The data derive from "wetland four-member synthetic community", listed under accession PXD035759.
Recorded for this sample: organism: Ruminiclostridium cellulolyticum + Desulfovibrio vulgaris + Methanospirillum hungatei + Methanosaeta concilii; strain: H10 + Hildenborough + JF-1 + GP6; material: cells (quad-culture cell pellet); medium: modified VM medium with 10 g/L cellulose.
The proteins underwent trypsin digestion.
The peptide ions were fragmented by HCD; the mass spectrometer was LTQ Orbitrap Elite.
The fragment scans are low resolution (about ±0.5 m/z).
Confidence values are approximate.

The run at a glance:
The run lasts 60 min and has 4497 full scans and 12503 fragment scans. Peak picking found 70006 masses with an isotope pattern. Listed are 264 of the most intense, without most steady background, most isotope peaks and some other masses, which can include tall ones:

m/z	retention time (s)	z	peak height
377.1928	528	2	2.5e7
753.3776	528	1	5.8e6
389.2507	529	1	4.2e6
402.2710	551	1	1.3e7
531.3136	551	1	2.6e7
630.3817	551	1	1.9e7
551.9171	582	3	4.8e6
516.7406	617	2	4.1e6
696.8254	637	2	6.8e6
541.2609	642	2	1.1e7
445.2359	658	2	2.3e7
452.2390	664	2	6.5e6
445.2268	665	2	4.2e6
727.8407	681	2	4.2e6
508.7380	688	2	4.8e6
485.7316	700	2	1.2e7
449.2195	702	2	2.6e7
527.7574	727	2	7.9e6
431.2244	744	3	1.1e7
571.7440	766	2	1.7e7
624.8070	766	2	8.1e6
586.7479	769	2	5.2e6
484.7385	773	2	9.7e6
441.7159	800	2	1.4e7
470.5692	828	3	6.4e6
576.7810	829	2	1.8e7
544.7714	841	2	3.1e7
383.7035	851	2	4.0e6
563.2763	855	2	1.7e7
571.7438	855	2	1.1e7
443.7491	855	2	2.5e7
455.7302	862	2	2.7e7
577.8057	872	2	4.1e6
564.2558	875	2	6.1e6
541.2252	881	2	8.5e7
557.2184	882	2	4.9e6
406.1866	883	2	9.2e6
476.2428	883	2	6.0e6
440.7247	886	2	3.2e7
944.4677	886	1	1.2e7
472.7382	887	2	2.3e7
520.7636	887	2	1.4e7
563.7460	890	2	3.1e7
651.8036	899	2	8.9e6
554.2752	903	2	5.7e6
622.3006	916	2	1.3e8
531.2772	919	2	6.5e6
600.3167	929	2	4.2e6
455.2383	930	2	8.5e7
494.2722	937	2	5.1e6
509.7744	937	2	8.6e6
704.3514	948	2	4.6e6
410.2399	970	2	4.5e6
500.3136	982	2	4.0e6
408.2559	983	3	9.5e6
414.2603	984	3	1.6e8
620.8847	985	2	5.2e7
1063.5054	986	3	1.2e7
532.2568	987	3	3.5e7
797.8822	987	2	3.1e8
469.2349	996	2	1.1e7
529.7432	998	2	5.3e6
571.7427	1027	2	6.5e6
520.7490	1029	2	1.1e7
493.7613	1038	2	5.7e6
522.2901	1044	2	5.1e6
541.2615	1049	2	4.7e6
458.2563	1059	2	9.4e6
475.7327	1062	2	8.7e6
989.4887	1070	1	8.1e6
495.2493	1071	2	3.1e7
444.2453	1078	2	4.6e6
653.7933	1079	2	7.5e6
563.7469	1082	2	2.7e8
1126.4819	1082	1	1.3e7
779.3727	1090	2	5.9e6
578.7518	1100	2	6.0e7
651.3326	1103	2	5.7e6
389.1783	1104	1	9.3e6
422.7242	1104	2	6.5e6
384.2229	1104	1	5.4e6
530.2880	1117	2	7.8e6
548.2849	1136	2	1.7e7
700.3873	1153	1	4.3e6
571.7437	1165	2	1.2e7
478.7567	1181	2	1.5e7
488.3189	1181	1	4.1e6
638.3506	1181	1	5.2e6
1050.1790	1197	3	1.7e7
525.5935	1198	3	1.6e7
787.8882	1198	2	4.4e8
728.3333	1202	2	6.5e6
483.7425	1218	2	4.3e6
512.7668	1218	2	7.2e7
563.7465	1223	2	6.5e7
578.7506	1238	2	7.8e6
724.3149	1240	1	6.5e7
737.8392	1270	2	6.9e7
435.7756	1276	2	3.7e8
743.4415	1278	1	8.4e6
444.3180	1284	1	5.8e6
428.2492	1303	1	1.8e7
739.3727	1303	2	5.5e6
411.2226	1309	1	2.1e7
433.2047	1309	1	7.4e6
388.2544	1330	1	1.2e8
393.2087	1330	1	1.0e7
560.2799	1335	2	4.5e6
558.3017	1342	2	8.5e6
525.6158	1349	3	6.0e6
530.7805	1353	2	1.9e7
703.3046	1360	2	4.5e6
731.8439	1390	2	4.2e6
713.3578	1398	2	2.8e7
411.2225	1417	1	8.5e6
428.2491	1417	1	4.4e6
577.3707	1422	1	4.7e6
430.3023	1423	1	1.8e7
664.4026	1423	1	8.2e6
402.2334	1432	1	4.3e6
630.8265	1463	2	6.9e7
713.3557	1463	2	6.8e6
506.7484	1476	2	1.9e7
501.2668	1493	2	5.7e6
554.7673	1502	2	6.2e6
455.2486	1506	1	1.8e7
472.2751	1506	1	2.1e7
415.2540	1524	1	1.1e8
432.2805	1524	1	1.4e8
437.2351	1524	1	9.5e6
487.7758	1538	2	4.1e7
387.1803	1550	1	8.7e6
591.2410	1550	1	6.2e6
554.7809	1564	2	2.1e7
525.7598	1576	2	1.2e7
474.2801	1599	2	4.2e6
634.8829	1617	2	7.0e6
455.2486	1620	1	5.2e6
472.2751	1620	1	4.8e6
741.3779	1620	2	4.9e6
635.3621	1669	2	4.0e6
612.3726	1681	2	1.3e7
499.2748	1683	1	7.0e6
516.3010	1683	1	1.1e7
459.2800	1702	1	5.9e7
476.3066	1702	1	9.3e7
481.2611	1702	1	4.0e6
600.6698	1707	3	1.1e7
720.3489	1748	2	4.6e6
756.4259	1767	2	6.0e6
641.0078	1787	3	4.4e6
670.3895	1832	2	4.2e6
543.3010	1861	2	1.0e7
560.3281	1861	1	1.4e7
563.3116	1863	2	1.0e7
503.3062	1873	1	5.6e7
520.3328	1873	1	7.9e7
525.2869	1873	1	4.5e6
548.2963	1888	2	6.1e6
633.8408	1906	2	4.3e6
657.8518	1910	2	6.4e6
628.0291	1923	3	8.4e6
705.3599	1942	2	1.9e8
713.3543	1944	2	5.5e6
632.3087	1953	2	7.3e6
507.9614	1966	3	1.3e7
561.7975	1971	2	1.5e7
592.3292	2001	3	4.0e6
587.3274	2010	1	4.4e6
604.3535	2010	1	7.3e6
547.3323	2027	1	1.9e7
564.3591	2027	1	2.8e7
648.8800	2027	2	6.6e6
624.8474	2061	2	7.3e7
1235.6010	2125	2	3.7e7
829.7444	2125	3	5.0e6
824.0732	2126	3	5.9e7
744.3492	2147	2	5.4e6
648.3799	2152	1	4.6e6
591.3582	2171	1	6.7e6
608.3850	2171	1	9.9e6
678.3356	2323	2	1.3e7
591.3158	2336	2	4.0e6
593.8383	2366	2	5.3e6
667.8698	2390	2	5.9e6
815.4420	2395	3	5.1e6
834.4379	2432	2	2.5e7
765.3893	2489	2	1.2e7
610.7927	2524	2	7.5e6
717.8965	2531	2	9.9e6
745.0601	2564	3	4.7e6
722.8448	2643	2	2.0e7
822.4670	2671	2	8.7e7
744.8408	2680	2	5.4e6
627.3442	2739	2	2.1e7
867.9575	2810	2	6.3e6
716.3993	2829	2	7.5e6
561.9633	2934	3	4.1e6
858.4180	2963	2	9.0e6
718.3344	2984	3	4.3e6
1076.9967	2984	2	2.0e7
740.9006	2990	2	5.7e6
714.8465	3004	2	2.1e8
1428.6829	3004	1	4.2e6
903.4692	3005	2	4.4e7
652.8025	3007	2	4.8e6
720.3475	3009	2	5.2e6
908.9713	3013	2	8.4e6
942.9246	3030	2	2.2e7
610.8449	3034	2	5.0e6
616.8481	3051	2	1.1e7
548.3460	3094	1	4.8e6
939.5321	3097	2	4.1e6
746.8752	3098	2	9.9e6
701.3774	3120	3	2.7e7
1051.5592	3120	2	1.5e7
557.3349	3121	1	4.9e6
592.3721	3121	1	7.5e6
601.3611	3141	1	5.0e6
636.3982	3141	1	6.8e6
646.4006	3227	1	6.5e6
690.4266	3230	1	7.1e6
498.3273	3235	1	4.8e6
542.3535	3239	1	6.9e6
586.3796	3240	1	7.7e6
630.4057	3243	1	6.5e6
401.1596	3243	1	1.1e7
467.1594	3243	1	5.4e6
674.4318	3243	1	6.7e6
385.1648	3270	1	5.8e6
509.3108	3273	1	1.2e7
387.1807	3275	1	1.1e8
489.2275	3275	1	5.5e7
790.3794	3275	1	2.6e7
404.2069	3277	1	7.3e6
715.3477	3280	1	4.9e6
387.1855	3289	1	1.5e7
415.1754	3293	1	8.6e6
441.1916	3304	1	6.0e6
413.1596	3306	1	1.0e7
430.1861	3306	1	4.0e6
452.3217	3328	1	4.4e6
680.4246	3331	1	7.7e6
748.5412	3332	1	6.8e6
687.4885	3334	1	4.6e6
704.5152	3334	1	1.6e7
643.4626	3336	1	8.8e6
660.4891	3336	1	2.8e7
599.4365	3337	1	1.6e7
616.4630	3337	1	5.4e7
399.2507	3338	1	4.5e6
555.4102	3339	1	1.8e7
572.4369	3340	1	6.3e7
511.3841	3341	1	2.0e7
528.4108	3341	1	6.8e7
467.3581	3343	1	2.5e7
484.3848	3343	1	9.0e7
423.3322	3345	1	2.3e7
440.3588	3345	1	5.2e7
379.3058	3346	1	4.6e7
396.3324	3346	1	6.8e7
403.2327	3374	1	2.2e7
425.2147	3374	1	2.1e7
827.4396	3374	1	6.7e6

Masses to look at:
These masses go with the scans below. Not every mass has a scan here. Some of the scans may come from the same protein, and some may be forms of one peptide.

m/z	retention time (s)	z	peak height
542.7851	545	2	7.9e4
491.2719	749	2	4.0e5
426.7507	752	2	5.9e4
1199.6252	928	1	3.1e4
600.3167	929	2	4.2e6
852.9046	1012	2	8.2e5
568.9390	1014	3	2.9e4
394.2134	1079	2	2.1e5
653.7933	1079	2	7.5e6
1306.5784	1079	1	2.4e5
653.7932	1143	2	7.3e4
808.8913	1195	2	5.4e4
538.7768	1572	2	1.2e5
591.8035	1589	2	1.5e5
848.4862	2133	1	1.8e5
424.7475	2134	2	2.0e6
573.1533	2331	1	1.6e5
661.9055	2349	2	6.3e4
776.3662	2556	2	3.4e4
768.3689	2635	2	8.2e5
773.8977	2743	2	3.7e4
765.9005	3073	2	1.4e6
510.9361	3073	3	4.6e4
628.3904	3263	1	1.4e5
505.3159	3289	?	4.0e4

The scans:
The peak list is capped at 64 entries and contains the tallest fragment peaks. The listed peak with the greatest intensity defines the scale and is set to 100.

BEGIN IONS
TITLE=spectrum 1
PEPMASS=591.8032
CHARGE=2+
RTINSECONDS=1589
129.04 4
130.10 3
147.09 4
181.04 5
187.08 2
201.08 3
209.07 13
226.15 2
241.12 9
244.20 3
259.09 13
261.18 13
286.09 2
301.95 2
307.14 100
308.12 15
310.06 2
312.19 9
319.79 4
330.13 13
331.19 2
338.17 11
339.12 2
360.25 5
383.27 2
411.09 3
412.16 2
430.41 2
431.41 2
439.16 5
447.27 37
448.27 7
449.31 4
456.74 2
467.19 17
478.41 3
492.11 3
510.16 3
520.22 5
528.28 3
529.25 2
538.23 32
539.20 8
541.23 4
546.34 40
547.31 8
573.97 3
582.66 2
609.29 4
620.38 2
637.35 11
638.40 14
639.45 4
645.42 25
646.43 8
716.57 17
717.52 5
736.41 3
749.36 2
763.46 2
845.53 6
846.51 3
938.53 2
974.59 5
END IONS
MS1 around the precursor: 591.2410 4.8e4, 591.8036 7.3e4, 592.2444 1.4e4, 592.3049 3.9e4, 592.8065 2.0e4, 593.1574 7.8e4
Best candidate: [Gln->pyro-Glu]-QPEEAVVSVNK
Estimated confidence: secure
Matched peaks:
ion	m/z
y1-H2O	129.04
y1	147.09
a2	181.04
b2	209.07
y2-NH3	244.20
y2	261.18
b3	338.17
y3	360.25
a4	439.16
y4	447.27
y4 13C	448.27
b4	467.19
b5-H2O	520.22
y5-H2O	528.28
b5	538.23
b5 13C	539.20
y5	546.34
y5 13C	547.31
a6	609.29
b6	637.35
y6	645.42
y6 13C	646.43
y7	716.57
y7 13C	717.52
b7	736.41
y8	845.53
y8 13C	846.51
y9	974.59

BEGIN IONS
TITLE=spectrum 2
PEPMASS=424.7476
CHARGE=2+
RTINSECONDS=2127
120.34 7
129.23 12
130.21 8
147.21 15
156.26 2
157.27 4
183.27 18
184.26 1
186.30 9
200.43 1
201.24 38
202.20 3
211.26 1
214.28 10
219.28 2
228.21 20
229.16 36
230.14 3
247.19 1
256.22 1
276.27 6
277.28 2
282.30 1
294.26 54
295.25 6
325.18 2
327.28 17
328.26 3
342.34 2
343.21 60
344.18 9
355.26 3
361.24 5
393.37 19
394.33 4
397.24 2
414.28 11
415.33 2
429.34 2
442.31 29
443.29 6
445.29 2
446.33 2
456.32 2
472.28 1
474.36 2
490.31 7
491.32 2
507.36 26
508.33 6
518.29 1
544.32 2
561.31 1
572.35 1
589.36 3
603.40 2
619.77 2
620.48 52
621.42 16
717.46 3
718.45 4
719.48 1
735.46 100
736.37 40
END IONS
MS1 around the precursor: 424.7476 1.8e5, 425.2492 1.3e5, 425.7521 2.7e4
Best candidate: IDINVFK
Estimated confidence: secure
Matched peaks:
ion	m/z
y1-H2O	129.23
y1	147.21
a2	201.24
b2	229.16
y2-H2O	276.27
y2	294.26
y3	393.37
y3 13C	394.33
b4	456.32
y4-NH3	490.31
y4-NH3 13C	491.32
y4	507.36
y4 13C	508.33
y5	620.48
y5 13C	621.42
y6-H2O	717.46
y6-NH3	718.45
y6-NH3 13C	719.48
y6	735.46
y6 13C	736.37

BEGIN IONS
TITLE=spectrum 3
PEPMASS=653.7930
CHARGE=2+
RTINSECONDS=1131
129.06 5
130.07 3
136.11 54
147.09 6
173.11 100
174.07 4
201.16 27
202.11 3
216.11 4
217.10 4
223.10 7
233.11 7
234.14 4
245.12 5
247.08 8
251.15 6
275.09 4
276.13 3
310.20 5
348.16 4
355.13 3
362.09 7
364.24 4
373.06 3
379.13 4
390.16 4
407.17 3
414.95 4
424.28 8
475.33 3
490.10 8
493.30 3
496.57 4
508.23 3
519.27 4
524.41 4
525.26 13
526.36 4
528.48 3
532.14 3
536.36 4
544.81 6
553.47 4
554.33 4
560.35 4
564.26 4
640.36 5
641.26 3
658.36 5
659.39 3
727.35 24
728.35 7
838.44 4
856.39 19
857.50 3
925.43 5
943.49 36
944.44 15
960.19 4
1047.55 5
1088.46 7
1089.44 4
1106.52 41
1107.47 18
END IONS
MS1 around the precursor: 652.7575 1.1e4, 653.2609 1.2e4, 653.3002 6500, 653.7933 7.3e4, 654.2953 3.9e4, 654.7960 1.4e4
Best candidate: SIYSESDTNYK
Estimated confidence: secure
Matched peaks:
ion	m/z
Imm-Y	136.11
y1	147.09
a2	173.11
b2	201.16
y2	310.20
b3	364.24
y3	424.28
y4-NH3	508.23
y4	525.26
y4 13C	526.36
y5	640.36
y6	727.35
y6 13C	728.35
y7-H2O	838.44
y7	856.39
y7 13C	857.50
y8-H2O	925.43
y8	943.49
y8 13C	944.44
y9-H2O	1088.46
y9	1106.52
y9 13C	1107.47

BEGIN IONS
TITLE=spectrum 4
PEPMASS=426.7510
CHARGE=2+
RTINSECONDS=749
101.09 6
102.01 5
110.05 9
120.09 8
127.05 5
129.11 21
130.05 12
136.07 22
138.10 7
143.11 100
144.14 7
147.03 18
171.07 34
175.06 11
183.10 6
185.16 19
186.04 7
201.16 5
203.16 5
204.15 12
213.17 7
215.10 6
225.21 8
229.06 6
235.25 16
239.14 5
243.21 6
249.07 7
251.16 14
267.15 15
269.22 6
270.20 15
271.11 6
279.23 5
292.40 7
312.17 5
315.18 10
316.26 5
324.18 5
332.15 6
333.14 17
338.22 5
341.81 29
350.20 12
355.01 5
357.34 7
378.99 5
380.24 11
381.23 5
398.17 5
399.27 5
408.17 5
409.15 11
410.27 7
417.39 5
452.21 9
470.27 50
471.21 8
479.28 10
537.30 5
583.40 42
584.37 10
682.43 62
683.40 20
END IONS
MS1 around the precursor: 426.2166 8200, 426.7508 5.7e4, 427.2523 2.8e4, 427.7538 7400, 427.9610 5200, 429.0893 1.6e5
Best candidate: GIVIHEGK
Estimated confidence: secure
Matched peaks:
ion	m/z
Imm-H	110.05
y1-H2O	129.11
a2	143.11
y1	147.03
b2	171.07
y2	204.15
b3	270.20
y3-H2O	315.18
y3	333.14
y6²⁺	341.81
y4-H2O	452.21
y4	470.27
y4 13C	471.21
y5	583.40
y5 13C	584.37
y6	682.43
y6 13C	683.40

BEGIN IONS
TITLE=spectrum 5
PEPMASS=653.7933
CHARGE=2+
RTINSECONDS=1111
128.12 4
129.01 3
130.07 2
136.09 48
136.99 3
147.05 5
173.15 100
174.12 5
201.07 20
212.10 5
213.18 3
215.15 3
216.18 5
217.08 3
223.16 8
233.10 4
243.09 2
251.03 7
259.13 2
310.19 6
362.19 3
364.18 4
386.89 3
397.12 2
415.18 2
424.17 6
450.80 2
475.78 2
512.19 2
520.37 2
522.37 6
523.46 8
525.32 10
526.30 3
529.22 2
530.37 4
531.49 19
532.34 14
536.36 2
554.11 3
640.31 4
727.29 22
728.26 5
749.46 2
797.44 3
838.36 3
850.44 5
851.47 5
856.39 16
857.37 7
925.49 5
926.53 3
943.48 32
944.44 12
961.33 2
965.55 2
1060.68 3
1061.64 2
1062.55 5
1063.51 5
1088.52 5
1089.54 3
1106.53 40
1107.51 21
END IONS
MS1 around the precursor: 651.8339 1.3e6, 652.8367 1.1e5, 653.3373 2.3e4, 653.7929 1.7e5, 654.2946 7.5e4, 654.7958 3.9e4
The same precursor as scan 3 and at about the same time. The peaks in common include that scan's y2, y3, y4, y5, y6, y7, y8 and y9.
Best candidate: SIYSESDTNYK
Estimated confidence: secure
Matched peaks:
ion	m/z
Imm-Y	136.09
y1	147.05
a2	173.15
b2	201.07
y2	310.19
y3	424.17
y4	525.32
y4 13C	526.30
y5	640.31
y6	727.29
y6 13C	728.26
y7-H2O	838.36
y7	856.39
y7 13C	857.37
y8-H2O	925.49
y8	943.48
y8 13C	944.44
y9-H2O	1088.52
y9	1106.53
y9 13C	1107.51

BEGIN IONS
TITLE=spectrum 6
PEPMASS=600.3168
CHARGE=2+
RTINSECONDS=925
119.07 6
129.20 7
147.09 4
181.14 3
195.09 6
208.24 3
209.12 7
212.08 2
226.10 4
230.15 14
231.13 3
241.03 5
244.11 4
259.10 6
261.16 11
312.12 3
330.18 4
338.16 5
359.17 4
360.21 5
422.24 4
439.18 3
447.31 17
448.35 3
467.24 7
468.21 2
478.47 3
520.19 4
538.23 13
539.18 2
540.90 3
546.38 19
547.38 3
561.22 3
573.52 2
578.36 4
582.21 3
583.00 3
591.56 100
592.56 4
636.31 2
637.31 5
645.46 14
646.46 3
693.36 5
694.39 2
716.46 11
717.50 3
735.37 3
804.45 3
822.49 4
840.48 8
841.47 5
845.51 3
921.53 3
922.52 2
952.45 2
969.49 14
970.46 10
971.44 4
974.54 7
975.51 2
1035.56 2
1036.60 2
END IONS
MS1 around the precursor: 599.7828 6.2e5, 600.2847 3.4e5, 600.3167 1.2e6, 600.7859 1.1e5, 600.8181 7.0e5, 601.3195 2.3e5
Relative to scan 1, the neutral mass is about 17.03 Da heavier. The peaks in common include that scan's y2, y3, y4, y5, y6, y7, y8 and y9. Moved by the same mass: scan 1's b2 to 226.10.
Best candidate: QPEEAVVSVNK
Estimated confidence: secure
Matched peaks:
ion	m/z
y1-H2O	129.20
y1	147.09
b2-H2O	208.24
b2-NH3	209.12
b2	226.10
y2	261.16
b3-NH3	338.16
y3	360.21
y4	447.31
y4 13C	448.35
b4-NH3	467.24
b4-NH3 13C	468.21
b5-NH3	538.23
b5-NH3 13C	539.18
y5	546.38
y5 13C	547.38
precursor-H2O²⁺	591.56
b6-H2O	636.31
b6-NH3	637.31
y6	645.46
y6 13C	646.46
y7	716.46
y7 13C	717.50
b7-H2O	735.37
b8-H2O	822.49
b8	840.48
b8 13C	841.47
y8	845.51
b9-H2O	921.53
y9	974.54
y9 13C	975.51
b10-H2O	1035.56

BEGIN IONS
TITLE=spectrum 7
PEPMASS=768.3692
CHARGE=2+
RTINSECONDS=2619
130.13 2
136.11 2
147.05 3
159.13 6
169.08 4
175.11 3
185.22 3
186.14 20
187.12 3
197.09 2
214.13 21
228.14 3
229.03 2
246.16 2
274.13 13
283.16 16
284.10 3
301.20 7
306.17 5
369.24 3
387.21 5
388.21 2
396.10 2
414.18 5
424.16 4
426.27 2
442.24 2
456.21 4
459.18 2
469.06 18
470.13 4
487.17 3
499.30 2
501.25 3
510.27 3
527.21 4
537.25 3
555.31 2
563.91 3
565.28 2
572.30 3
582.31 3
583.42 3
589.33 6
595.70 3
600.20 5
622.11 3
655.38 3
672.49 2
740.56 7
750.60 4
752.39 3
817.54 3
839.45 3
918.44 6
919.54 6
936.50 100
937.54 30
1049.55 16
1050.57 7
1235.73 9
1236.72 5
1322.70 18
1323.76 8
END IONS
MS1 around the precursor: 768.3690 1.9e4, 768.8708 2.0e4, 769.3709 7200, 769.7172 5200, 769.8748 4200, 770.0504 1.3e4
Best candidate: NVSWLPSYGPEMR
Estimated confidence: secure
Matched peaks:
ion	m/z
Imm-Y	136.11
Imm-W	159.13
y1	175.11
a2	186.14
b2-NH3	197.09
b2	214.13
b3-H2O	283.16
b3	301.20
y2	306.17
y8²⁺	469.06
b4	487.17
b5-H2O	582.31
y5	589.33
y6	752.39
y7	839.45
y8-H2O	918.44
y8	936.50
y8 13C	937.54
y9	1049.55
y9 13C	1050.57
y10	1235.73
y10 13C	1236.72
y11	1322.70
y11 13C	1323.76

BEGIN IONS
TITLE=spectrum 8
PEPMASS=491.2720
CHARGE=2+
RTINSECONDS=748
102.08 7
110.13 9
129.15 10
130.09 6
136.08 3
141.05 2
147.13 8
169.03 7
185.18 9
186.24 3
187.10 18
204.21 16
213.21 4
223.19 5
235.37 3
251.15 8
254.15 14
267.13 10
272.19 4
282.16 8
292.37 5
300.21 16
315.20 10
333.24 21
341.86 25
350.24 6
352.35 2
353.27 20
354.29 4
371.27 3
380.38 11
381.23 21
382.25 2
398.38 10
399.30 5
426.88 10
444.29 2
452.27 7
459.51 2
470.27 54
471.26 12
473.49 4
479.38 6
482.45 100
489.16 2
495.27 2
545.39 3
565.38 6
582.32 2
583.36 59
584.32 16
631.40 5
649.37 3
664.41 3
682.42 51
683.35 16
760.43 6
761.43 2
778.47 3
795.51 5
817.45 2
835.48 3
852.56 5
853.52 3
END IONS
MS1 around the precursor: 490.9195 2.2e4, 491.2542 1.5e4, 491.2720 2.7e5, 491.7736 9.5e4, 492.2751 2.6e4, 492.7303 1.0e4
Relative to scan 4, the neutral mass is about 129.04 Da heavier. Recurring here: scan 4's y1, y2, y3, y4, y5, y6 and y6²⁺. Shifted by that mass: scan 4's b2 to 300.21 (b3 here), b3 to 399.30 (b4 here).
Best candidate: EGIVIHEGK
Estimated confidence: secure
Matched peaks:
ion	m/z
a1	102.08
Imm-H	110.13
y1-H2O	129.15
y1	147.13
b2-H2O	169.03
b2	187.10
y2	204.21
a3	272.19
b3-H2O	282.16
b3	300.21
y3-H2O	315.20
y3	333.24
y6²⁺	341.86
a4	371.27
b4-H2O	381.23
b4-H2O 13C	382.25
y7²⁺	398.38
b4	399.30
y8²⁺	426.88
y4-H2O	452.27
y4	470.27
y4 13C	471.26
precursor-H2O²⁺	482.45
y5-H2O	565.38
y5	583.36
y5 13C	584.32
b6-H2O	631.40
b6	649.37
y6-H2O	664.41
y6	682.42
y6 13C	683.35
b7-H2O	760.43
b7-H2O 13C	761.43
y7	795.51
b8-H2O	817.45
y8	852.56
y8 13C	853.52

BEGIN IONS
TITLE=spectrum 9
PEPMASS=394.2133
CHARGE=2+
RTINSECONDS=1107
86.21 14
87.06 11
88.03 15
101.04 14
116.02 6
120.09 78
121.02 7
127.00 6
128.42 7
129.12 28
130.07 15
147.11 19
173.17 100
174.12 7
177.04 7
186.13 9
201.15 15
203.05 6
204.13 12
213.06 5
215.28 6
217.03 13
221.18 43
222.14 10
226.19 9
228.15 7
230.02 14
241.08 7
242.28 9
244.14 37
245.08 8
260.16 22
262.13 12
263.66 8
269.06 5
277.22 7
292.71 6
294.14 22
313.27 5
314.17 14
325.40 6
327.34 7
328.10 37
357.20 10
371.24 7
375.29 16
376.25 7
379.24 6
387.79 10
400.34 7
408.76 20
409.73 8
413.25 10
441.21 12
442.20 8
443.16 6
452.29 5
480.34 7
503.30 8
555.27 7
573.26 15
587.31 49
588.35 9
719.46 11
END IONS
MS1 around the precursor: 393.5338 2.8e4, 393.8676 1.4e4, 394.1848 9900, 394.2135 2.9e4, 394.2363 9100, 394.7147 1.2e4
Best candidate: SLPDDLK
Estimated confidence: probable
Matched peaks:
ion	m/z
Imm-L/I	86.21
y1-H2O	129.12
y1	147.11
a2	173.17
b2	201.15
y2-H2O	242.28
y2	260.16
y5²⁺	294.14
y3-H2O	357.20
y3	375.29
b4	413.25
y5	587.31
y5 13C	588.35

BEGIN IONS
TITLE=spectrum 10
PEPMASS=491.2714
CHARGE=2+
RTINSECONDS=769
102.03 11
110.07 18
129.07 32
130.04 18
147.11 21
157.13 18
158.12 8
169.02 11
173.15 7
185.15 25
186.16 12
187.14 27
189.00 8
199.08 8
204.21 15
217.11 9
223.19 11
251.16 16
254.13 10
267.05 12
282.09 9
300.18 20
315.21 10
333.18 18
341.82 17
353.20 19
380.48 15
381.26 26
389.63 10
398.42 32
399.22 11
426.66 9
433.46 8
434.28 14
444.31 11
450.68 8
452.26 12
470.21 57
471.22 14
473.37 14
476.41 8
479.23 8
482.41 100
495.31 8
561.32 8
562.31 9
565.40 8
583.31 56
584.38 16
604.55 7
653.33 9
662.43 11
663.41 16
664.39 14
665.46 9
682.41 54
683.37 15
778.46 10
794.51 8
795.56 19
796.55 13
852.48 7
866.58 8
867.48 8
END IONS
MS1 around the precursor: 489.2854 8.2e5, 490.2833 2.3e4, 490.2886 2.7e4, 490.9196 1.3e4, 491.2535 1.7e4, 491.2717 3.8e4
The same precursor as scan 8 and at about the same time. Shared peaks include scan 8's y3, y4, y5, y6, y6²⁺, y7, y7²⁺ and y8.
Best candidate: EGIVIHEGK
Estimated confidence: secure
Matched peaks:
ion	m/z
a1	102.03
Imm-H	110.07
y1-H2O	129.07
y1	147.11
b2-H2O	169.02
b2	187.14
y2	204.21
b3-H2O	282.09
b3	300.18
y3-H2O	315.21
y3	333.18
y6²⁺	341.82
b4-H2O	381.26
y7²⁺	398.42
y4-H2O	452.26
y4	470.21
y4 13C	471.22
precursor-H2O²⁺	482.41
b5-NH3	495.31
y5-H2O	565.40
y5	583.31
y5 13C	584.38
y6	682.41
y6 13C	683.37
b7	778.46
y7	795.56
y8	852.48

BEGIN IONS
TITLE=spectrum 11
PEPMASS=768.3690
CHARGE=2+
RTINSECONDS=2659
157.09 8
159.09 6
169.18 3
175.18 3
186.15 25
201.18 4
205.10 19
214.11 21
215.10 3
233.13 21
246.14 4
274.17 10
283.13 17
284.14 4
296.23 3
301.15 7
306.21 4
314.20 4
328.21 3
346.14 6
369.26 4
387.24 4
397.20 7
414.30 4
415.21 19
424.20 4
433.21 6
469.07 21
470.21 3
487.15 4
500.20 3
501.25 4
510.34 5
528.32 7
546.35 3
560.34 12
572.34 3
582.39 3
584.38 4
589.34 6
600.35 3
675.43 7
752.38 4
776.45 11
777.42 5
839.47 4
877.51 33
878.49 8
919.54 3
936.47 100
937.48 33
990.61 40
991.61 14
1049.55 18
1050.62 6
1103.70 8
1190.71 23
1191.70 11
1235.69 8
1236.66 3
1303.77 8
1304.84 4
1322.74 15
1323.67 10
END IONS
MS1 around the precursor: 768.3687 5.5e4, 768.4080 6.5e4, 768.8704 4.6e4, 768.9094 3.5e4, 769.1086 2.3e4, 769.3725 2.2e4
Same precursor as scan 7. The peaks in common include that scan's y2, y5, y6, y7, y8, y9, y10 and y11.
Best candidate: NVSWLPSYGPEMR
Estimated confidence: secure
Matched peaks:
ion	m/z
y1-H2O	157.09
Imm-W	159.09
y1	175.18
a2	186.15
b2	214.11
b3-H2O	283.13
b3	301.15
y2	306.21
y8²⁺ or b4-H2O	469.07
b4	487.15
b5-H2O	582.39
y5	589.34
b5	600.35
y6	752.38
y7	839.47
y8	936.47
y8 13C	937.48
y9	1049.55
y9 13C	1050.62
y10	1235.69
y10 13C	1236.66
y11	1322.74
y11 13C	1323.67

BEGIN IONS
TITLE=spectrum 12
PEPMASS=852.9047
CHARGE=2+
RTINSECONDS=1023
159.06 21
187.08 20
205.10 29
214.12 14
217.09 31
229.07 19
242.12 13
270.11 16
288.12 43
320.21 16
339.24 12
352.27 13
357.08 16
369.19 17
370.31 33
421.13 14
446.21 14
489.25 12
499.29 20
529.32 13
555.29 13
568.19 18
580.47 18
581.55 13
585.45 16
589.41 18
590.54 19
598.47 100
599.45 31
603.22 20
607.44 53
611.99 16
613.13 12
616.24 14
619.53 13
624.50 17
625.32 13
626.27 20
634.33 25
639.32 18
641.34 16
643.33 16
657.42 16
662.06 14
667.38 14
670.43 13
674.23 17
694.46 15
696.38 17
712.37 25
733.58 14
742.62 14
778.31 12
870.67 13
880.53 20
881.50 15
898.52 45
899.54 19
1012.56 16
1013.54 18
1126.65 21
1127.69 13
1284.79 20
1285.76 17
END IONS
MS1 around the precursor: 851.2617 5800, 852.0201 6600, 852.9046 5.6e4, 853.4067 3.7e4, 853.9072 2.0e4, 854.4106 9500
Best candidate: KQIEVNSVNNSATDAD
Estimated confidence: secure
Matched peaks:
ion	m/z
y2-H2O	187.08
y2	205.10
y3	320.21
b3-H2O	352.27
b3	370.31
y4	421.13
b4	499.29
b5-H2O	580.47
b5	598.47
b5 13C	599.45
b11²⁺	607.44
b6-H2O	694.46
b6	712.37
b8-H2O	880.53
b8	898.52
b8 13C	899.54
b9	1012.56
b10	1126.65
b10 13C	1127.69
b12	1284.79
b12 13C	1285.76

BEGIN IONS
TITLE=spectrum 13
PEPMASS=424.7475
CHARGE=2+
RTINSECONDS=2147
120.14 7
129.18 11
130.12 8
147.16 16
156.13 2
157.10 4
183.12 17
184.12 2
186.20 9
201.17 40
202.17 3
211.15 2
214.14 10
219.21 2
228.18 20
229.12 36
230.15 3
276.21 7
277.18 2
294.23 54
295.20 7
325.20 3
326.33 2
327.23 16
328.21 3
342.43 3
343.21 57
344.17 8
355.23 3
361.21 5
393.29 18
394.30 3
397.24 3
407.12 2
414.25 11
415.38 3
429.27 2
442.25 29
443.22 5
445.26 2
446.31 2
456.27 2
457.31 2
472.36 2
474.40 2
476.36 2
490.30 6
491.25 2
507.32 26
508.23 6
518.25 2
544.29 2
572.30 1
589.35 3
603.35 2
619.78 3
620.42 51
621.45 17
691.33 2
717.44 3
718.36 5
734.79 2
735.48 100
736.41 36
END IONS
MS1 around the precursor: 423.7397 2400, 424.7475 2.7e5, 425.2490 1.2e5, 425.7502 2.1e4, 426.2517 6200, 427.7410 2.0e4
The same precursor as scan 2 and at about the same time. The peaks in common include scan 2's b2, b4, y1, y2, y3, y4, y5 and y6.
Best candidate: IDINVFK
Estimated confidence: secure
Matched peaks:
ion	m/z
Imm-F	120.14
y1-H2O	129.18
y1	147.16
a2	201.17
b2	229.12
y2-H2O	276.21
y2	294.23
y3	393.29
y3 13C	394.30
b4	456.27
y4-NH3	490.30
y4-NH3 13C	491.25
y4	507.32
y4 13C	508.23
y5	620.42
y5 13C	621.45
y6-H2O	717.44
y6-NH3	718.36
y6	735.48
y6 13C	736.41

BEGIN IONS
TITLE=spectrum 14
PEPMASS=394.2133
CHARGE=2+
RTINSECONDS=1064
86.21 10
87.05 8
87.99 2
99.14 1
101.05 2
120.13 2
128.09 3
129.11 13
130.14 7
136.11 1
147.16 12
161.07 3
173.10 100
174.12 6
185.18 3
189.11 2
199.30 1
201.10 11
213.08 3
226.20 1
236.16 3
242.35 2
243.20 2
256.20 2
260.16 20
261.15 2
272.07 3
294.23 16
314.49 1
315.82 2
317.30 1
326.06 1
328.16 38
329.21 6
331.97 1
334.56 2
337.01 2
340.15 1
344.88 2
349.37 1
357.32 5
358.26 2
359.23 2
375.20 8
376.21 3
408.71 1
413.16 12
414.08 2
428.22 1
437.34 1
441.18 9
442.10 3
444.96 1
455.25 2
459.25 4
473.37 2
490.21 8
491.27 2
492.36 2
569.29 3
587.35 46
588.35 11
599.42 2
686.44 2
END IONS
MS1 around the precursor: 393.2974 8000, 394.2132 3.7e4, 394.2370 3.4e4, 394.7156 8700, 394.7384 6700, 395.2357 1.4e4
The same precursor as scan 9. Recurring here: scan 9's b2, b4, y1, y2, y3, y5 and y5²⁺.
Best candidate: SLPDDLK
Estimated confidence: secure
Matched peaks:
ion	m/z
Imm-L/I	86.21
y1-H2O	129.11
y1	147.16
a2	173.10
b2	201.10
y2-NH3	243.20
y2	260.16
y5²⁺	294.23
y3	375.20
b4	413.16
b4 13C	414.08
y4	490.21
y4 13C	491.27
y5-H2O	569.29
y5	587.35
y5 13C	588.35

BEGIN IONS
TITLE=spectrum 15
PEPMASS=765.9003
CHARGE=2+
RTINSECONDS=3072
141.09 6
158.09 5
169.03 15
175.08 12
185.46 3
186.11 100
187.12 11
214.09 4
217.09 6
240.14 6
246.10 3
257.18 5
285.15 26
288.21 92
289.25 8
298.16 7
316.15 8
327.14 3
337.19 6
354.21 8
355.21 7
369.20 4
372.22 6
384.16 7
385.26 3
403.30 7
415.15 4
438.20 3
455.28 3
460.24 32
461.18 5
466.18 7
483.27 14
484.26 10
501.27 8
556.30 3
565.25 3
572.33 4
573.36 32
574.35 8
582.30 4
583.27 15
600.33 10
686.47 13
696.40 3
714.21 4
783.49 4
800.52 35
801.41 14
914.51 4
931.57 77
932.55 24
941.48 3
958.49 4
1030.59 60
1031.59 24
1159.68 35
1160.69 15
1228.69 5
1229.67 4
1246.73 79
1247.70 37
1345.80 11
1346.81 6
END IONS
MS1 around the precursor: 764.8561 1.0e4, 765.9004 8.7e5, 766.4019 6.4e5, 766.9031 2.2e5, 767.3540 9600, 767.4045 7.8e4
Best candidate: ANVSEVMNIIGDIR
Estimated confidence: secure
Matched peaks:
ion	m/z
b2-NH3	169.03
y1	175.08
b2	186.11
a3	257.18
b3	285.15
y2	288.21
b4-H2O	354.21
b4	372.22
y3	403.30
y4	460.24
y4 13C	461.18
y8²⁺	466.18
b5-H2O	483.27
b5	501.27
y5-NH3	556.30
a6	572.33
y5	573.36
y5 13C	574.35
b6-H2O	582.30
b6-NH3	583.27
b6	600.33
y6	686.47
y7-NH3	783.49
y7	800.52
y7 13C	801.41
y8-NH3	914.51
y8	931.57
y8 13C	932.55
b9-NH3	941.48
b9	958.49
y9	1030.59
y9 13C	1031.59
y10	1159.68
y10 13C	1160.69
y11-H2O	1228.69
y11	1246.73
y11 13C	1247.70
y12	1345.80
y12 13C	1346.81

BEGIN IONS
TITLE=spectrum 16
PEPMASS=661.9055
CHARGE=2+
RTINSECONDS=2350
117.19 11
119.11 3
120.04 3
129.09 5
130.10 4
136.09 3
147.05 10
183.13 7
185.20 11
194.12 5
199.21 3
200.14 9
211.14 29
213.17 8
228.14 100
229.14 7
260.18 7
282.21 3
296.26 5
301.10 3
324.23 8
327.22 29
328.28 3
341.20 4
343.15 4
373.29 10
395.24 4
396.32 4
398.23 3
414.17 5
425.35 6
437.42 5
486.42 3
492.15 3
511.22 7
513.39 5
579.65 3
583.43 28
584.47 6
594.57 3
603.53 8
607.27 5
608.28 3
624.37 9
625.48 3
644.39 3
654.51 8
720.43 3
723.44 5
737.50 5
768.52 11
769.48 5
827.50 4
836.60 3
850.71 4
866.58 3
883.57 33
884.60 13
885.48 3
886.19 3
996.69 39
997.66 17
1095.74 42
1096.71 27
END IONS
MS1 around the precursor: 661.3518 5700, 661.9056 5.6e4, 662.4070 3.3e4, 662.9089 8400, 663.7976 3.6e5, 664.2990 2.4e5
Best candidate: VQVLDNAPIIIK
Estimated confidence: secure
Matched peaks:
ion	m/z
y1-H2O	129.09
y1	147.05
a2	200.14
b2-NH3	211.14
b2	228.14
y2	260.18
b3	327.22
y3	373.29
y4	486.42
y5	583.43
y5 13C	584.47
y11-H2O²⁺	603.53
y6	654.51
b7-NH3	723.44
y7	768.52
y7 13C	769.48
y8-NH3	866.58
y8	883.57
y8 13C	884.60
y9	996.69
y9 13C	997.66
y10	1095.74
y10 13C	1096.71

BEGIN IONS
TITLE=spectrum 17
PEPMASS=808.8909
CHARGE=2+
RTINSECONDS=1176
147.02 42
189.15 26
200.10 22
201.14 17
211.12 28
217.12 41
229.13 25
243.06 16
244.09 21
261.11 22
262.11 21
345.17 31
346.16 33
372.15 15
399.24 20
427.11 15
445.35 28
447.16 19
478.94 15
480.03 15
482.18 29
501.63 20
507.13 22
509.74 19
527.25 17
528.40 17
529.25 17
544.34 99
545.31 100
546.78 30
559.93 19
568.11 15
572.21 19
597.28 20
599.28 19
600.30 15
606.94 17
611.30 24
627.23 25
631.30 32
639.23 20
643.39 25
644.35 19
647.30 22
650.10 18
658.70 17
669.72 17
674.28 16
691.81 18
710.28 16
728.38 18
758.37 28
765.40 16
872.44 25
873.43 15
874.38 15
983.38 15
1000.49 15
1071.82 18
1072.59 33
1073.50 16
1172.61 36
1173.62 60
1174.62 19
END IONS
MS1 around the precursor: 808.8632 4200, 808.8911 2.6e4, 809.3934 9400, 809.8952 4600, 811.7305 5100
Best candidate: SEQ[Deamidated]VTAQNDVPSVNK
Estimated confidence: secure
Matched peaks:
ion	m/z
y1	147.02
a2	189.15
b2	217.12
y2-H2O	243.06
y2	261.11
b3	346.16
b4-H2O	427.11
b4	445.35
y4	447.16
y5-NH3 or y10-H2O²⁺	527.25
b5-NH3	529.25
y5	544.34
b6-H2O	599.28
y6	643.39
b7-NH3	728.38
y7	758.37
y14²⁺	765.40
y8	872.44
y8 13C	873.43
y9	1000.49
y11	1172.61

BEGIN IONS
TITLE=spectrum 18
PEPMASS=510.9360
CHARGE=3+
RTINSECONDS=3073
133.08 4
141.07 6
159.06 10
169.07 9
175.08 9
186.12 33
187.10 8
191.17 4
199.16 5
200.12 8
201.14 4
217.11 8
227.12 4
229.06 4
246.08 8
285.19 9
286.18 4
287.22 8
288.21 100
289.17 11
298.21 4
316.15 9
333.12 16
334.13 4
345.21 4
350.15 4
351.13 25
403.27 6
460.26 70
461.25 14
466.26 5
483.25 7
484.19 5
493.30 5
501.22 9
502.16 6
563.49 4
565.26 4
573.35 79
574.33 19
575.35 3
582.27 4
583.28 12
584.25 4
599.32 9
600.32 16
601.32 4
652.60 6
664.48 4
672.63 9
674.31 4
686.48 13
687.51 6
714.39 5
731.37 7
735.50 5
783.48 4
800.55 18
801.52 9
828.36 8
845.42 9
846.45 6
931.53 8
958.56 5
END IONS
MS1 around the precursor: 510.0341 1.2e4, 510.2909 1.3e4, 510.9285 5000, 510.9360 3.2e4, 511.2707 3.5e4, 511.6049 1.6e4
Same neutral mass as scan 15, in a different charge state and at about the same time. Recurring here: scan 15's y2, y3, y4, y5, y6, y7, y8 and y8²⁺.
Best candidate: ANVSEVMNIIGDIR
Estimated confidence: secure
Matched peaks:
ion	m/z
b2-NH3	169.07
y1	175.08
b2	186.12
b3	285.19
y5²⁺	287.22
y2	288.21
y3	403.27
y4	460.26
y4 13C	461.25
y8²⁺	466.26
b5-H2O	483.25
b5	501.22
y5	573.35
y5 13C	574.33
b6-H2O	582.27
b6-NH3	583.28
b6-NH3 13C	584.25
b6	600.32
b6 13C	601.32
y6	686.48
y6 13C	687.51
b7	731.37
y7-NH3	783.48
y7	800.55
y7 13C	801.52
b8-NH3	828.36
b8	845.42
b8 13C	846.45
y8	931.53
b9	958.56

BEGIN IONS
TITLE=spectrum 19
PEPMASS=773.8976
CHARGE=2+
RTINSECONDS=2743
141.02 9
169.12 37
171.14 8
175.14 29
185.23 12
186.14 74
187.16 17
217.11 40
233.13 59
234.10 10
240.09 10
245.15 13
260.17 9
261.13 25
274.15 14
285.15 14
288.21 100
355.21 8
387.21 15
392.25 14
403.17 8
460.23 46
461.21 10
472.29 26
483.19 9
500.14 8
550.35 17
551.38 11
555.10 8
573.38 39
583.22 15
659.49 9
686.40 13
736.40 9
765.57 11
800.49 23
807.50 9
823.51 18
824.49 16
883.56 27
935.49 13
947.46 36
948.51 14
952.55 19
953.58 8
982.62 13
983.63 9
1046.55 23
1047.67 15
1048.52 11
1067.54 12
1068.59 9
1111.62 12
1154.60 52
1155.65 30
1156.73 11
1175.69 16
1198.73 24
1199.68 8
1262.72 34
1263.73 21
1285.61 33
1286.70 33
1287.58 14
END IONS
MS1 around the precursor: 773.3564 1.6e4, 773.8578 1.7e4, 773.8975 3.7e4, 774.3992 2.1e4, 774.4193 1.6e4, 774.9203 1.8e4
Relative to scan 18, this peptide measures about 15.99 Da heavier. The peaks in common include scan 18's b3, y1, y2, y3, y4, y5, y6 and y7. Shifted by that mass: that scan's y8 to 947.46.
Best candidate: ANVSEVM[Oxidation]NIIGDIR
Estimated confidence: secure
Matched peaks:
ion	m/z
b2-NH3	169.12
y1	175.14
b2	186.14
b3	285.15
y2	288.21
b4-NH3	355.21
y3	403.17
y4	460.23
y4 13C	461.21
b5-H2O	483.19
y5	573.38
b6-NH3	583.22
y6	686.40
y7	800.49
y8	947.46
y8 13C	948.51
y9	1046.55
y9 13C	1047.67
y10	1175.69
y11	1262.72
y11 13C	1263.73

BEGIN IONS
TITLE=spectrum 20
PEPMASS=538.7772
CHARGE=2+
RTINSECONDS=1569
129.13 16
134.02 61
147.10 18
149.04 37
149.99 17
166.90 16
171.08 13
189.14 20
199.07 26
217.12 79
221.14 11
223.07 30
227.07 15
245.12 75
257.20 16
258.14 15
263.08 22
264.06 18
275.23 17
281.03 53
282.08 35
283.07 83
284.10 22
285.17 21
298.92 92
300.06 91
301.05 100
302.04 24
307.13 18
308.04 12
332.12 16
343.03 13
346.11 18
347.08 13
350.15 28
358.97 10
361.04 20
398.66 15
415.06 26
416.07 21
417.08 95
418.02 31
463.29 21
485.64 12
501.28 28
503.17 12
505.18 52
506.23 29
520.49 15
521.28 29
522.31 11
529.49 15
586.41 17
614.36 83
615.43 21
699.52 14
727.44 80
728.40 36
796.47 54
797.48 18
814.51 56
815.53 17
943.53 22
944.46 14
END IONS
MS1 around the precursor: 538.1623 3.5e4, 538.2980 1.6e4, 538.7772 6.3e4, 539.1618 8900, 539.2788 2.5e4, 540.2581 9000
Best candidate: KGVSEILSED
Estimated confidence: secure
Matched peaks:
ion	m/z
y1	134.02
a3	257.20
y2	263.08
b3	285.17
y3-H2O	332.12
y3	350.15
y4	463.29
b5	501.28
a6	586.41
b6	614.36
b6 13C	615.43
b7	727.44
b7 13C	728.40
b8-H2O	796.47
b8	814.51
b8 13C	815.53
b9	943.53
b9 13C	944.46

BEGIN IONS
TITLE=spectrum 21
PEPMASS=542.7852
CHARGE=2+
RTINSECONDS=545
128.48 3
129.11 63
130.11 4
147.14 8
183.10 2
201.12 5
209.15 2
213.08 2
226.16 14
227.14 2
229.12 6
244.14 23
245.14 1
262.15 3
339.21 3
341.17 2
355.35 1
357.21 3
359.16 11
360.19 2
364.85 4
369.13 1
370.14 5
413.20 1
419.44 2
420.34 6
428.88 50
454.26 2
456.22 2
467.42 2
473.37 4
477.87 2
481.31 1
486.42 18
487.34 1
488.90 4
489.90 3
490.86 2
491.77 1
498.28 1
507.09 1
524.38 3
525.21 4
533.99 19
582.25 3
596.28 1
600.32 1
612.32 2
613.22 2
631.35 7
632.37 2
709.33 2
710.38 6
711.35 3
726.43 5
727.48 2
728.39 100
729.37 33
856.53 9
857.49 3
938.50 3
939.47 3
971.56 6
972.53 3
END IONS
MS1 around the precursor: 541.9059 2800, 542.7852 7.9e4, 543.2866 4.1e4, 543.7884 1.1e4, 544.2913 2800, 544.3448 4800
Best candidate: IDKPSANPDK
Estimated confidence: secure
Matched peaks:
ion	m/z
y1-H2O	129.11
y1	147.14
a2	201.12
b2	229.12
y2-H2O	244.14
y2	262.15
b3-H2O	339.21
b3	357.21
y3	359.16
y3 13C	360.19
y7²⁺	364.85
y8²⁺	428.88
b4	454.26
y4	473.37
y9²⁺	486.42
b5-NH3	524.38
precursor-H2O²⁺	533.99
y6	631.35
y6 13C	632.37
y7-H2O	710.38
b7	726.43
b7 13C	727.48
y7	728.39
y7 13C	729.37
y8	856.53
y8 13C	857.49
b9	938.50
b9 13C	939.47
y9	971.56
y9 13C	972.53

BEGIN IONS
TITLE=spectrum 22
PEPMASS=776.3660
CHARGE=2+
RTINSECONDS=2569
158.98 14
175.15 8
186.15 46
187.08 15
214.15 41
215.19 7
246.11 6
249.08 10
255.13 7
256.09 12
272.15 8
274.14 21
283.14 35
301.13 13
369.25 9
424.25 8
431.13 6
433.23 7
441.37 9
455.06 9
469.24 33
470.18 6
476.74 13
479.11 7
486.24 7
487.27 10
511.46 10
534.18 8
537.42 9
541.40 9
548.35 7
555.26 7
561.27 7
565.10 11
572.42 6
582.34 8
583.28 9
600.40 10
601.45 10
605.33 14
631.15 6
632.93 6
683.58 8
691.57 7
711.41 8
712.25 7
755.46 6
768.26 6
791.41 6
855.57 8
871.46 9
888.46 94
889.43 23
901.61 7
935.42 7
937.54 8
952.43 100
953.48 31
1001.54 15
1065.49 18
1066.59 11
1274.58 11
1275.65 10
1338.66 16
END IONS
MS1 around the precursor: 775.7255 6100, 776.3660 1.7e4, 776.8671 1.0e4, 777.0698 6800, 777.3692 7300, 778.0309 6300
Relative to scan 7, the neutral mass is about 15.99 Da heavier. The peaks in common include that scan's b2, b3, b4 and y1. Moved by the same mass, divided by the ion's charge: that scan's y5 to 605.33, y8 to 952.43, y8²⁺ to 476.74, y9 to 1065.49, y11 to 1338.66.
Best candidate: NVSWLPSYGPEM[Oxidation]R
Estimated confidence: secure
Matched peaks:
ion	m/z
Imm-W	158.98
y1	175.15
a2	186.15
b2	214.15
b3-H2O	283.14
b3	301.13
y3-H2O	433.23
b4-H2O	469.24
y8²⁺	476.74
b4	487.27
y4	548.35
a5	572.42
b5-H2O	582.34
b5-NH3	583.28
b5	600.40
y5	605.33
y8-NH3	935.42
y8	952.43
y8 13C	953.48
y9	1065.49
y9 13C	1066.59
y11	1338.66

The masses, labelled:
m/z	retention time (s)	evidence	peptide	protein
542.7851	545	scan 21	IDKPSANPDK	infB
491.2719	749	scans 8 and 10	EGIVIHEGK	infB
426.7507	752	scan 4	GIVIHEGK	infB
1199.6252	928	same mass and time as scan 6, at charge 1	QPEEAVVSVNK	infB
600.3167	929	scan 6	QPEEAVVSVNK	infB
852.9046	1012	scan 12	KQIEVNSVNNSATDAD	Copper amine oxidase-like N-terminal domain-containing protein (B8I8Z2)
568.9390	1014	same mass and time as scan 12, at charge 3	KQIEVNSVNNSATDAD	Copper amine oxidase-like N-terminal domain-containing protein (B8I8Z2)
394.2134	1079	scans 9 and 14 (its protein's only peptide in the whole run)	SLPDDLK	Transglutaminase domain protein (B8I0Y4) (rests on one peptide)
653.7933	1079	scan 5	SIYSESDTNYK	Copper amine oxidase-like N-terminal domain-containing protein (B8I8Z2)
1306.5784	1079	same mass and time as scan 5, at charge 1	SIYSESDTNYK	Copper amine oxidase-like N-terminal domain-containing protein (B8I8Z2)
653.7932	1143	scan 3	SIYSESDTNYK	Copper amine oxidase-like N-terminal domain-containing protein (B8I8Z2)
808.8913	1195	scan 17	SEQ[Deamidated]VTAQNDVPSVNK	infB
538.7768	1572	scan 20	KGVSEILSED	infB
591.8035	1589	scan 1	[Gln->pyro-Glu]-QPEEAVVSVNK	infB
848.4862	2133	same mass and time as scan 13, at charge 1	IDINVFK	Copper amine oxidase-like N-terminal domain-containing protein (B8I8Z2)
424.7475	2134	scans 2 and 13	IDINVFK	Copper amine oxidase-like N-terminal domain-containing protein (B8I8Z2)
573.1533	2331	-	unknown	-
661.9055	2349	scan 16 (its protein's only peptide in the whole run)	VQVLDNAPIIIK	Zinc finger CDGSH-type domain protein (B8I7J0) (rests on one peptide)
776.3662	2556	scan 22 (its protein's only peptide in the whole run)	NVSWLPSYGPEM[Oxidation]R	Pyruvate ferredoxin/flavodoxin oxidoreductase (B8I6P6) (rests on one peptide)
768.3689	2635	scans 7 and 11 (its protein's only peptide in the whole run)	NVSWLPSYGPEMR	Pyruvate ferredoxin/flavodoxin oxidoreductase (B8I6P6) (rests on one peptide)
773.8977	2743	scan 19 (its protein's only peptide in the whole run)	ANVSEVM[Oxidation]NIIGDIR	prs (rests on one peptide)
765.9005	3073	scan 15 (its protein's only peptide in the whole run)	ANVSEVMNIIGDIR	prs (rests on one peptide)
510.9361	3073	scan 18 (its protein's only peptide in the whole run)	ANVSEVMNIIGDIR	prs (rests on one peptide)
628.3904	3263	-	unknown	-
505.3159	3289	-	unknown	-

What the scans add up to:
- Scans 1, 4, 6, 8, 10, 17, 20 and 21: 6 peptides of Translation initiation factor IF-2 (infB, B8I6E7). These scans cover residues 261-271, 277-291, 535-544, 774-783 and 1107-1115 of its 1161 residues.
- Scans 2, 3, 5, 12 and 13: 3 peptides of Copper amine oxidase-like N-terminal domain-containing protein (Ccel_3032, B8I8Z2). These scans cover residues 74-89, 144-154 and 194-200 of its 220 residues.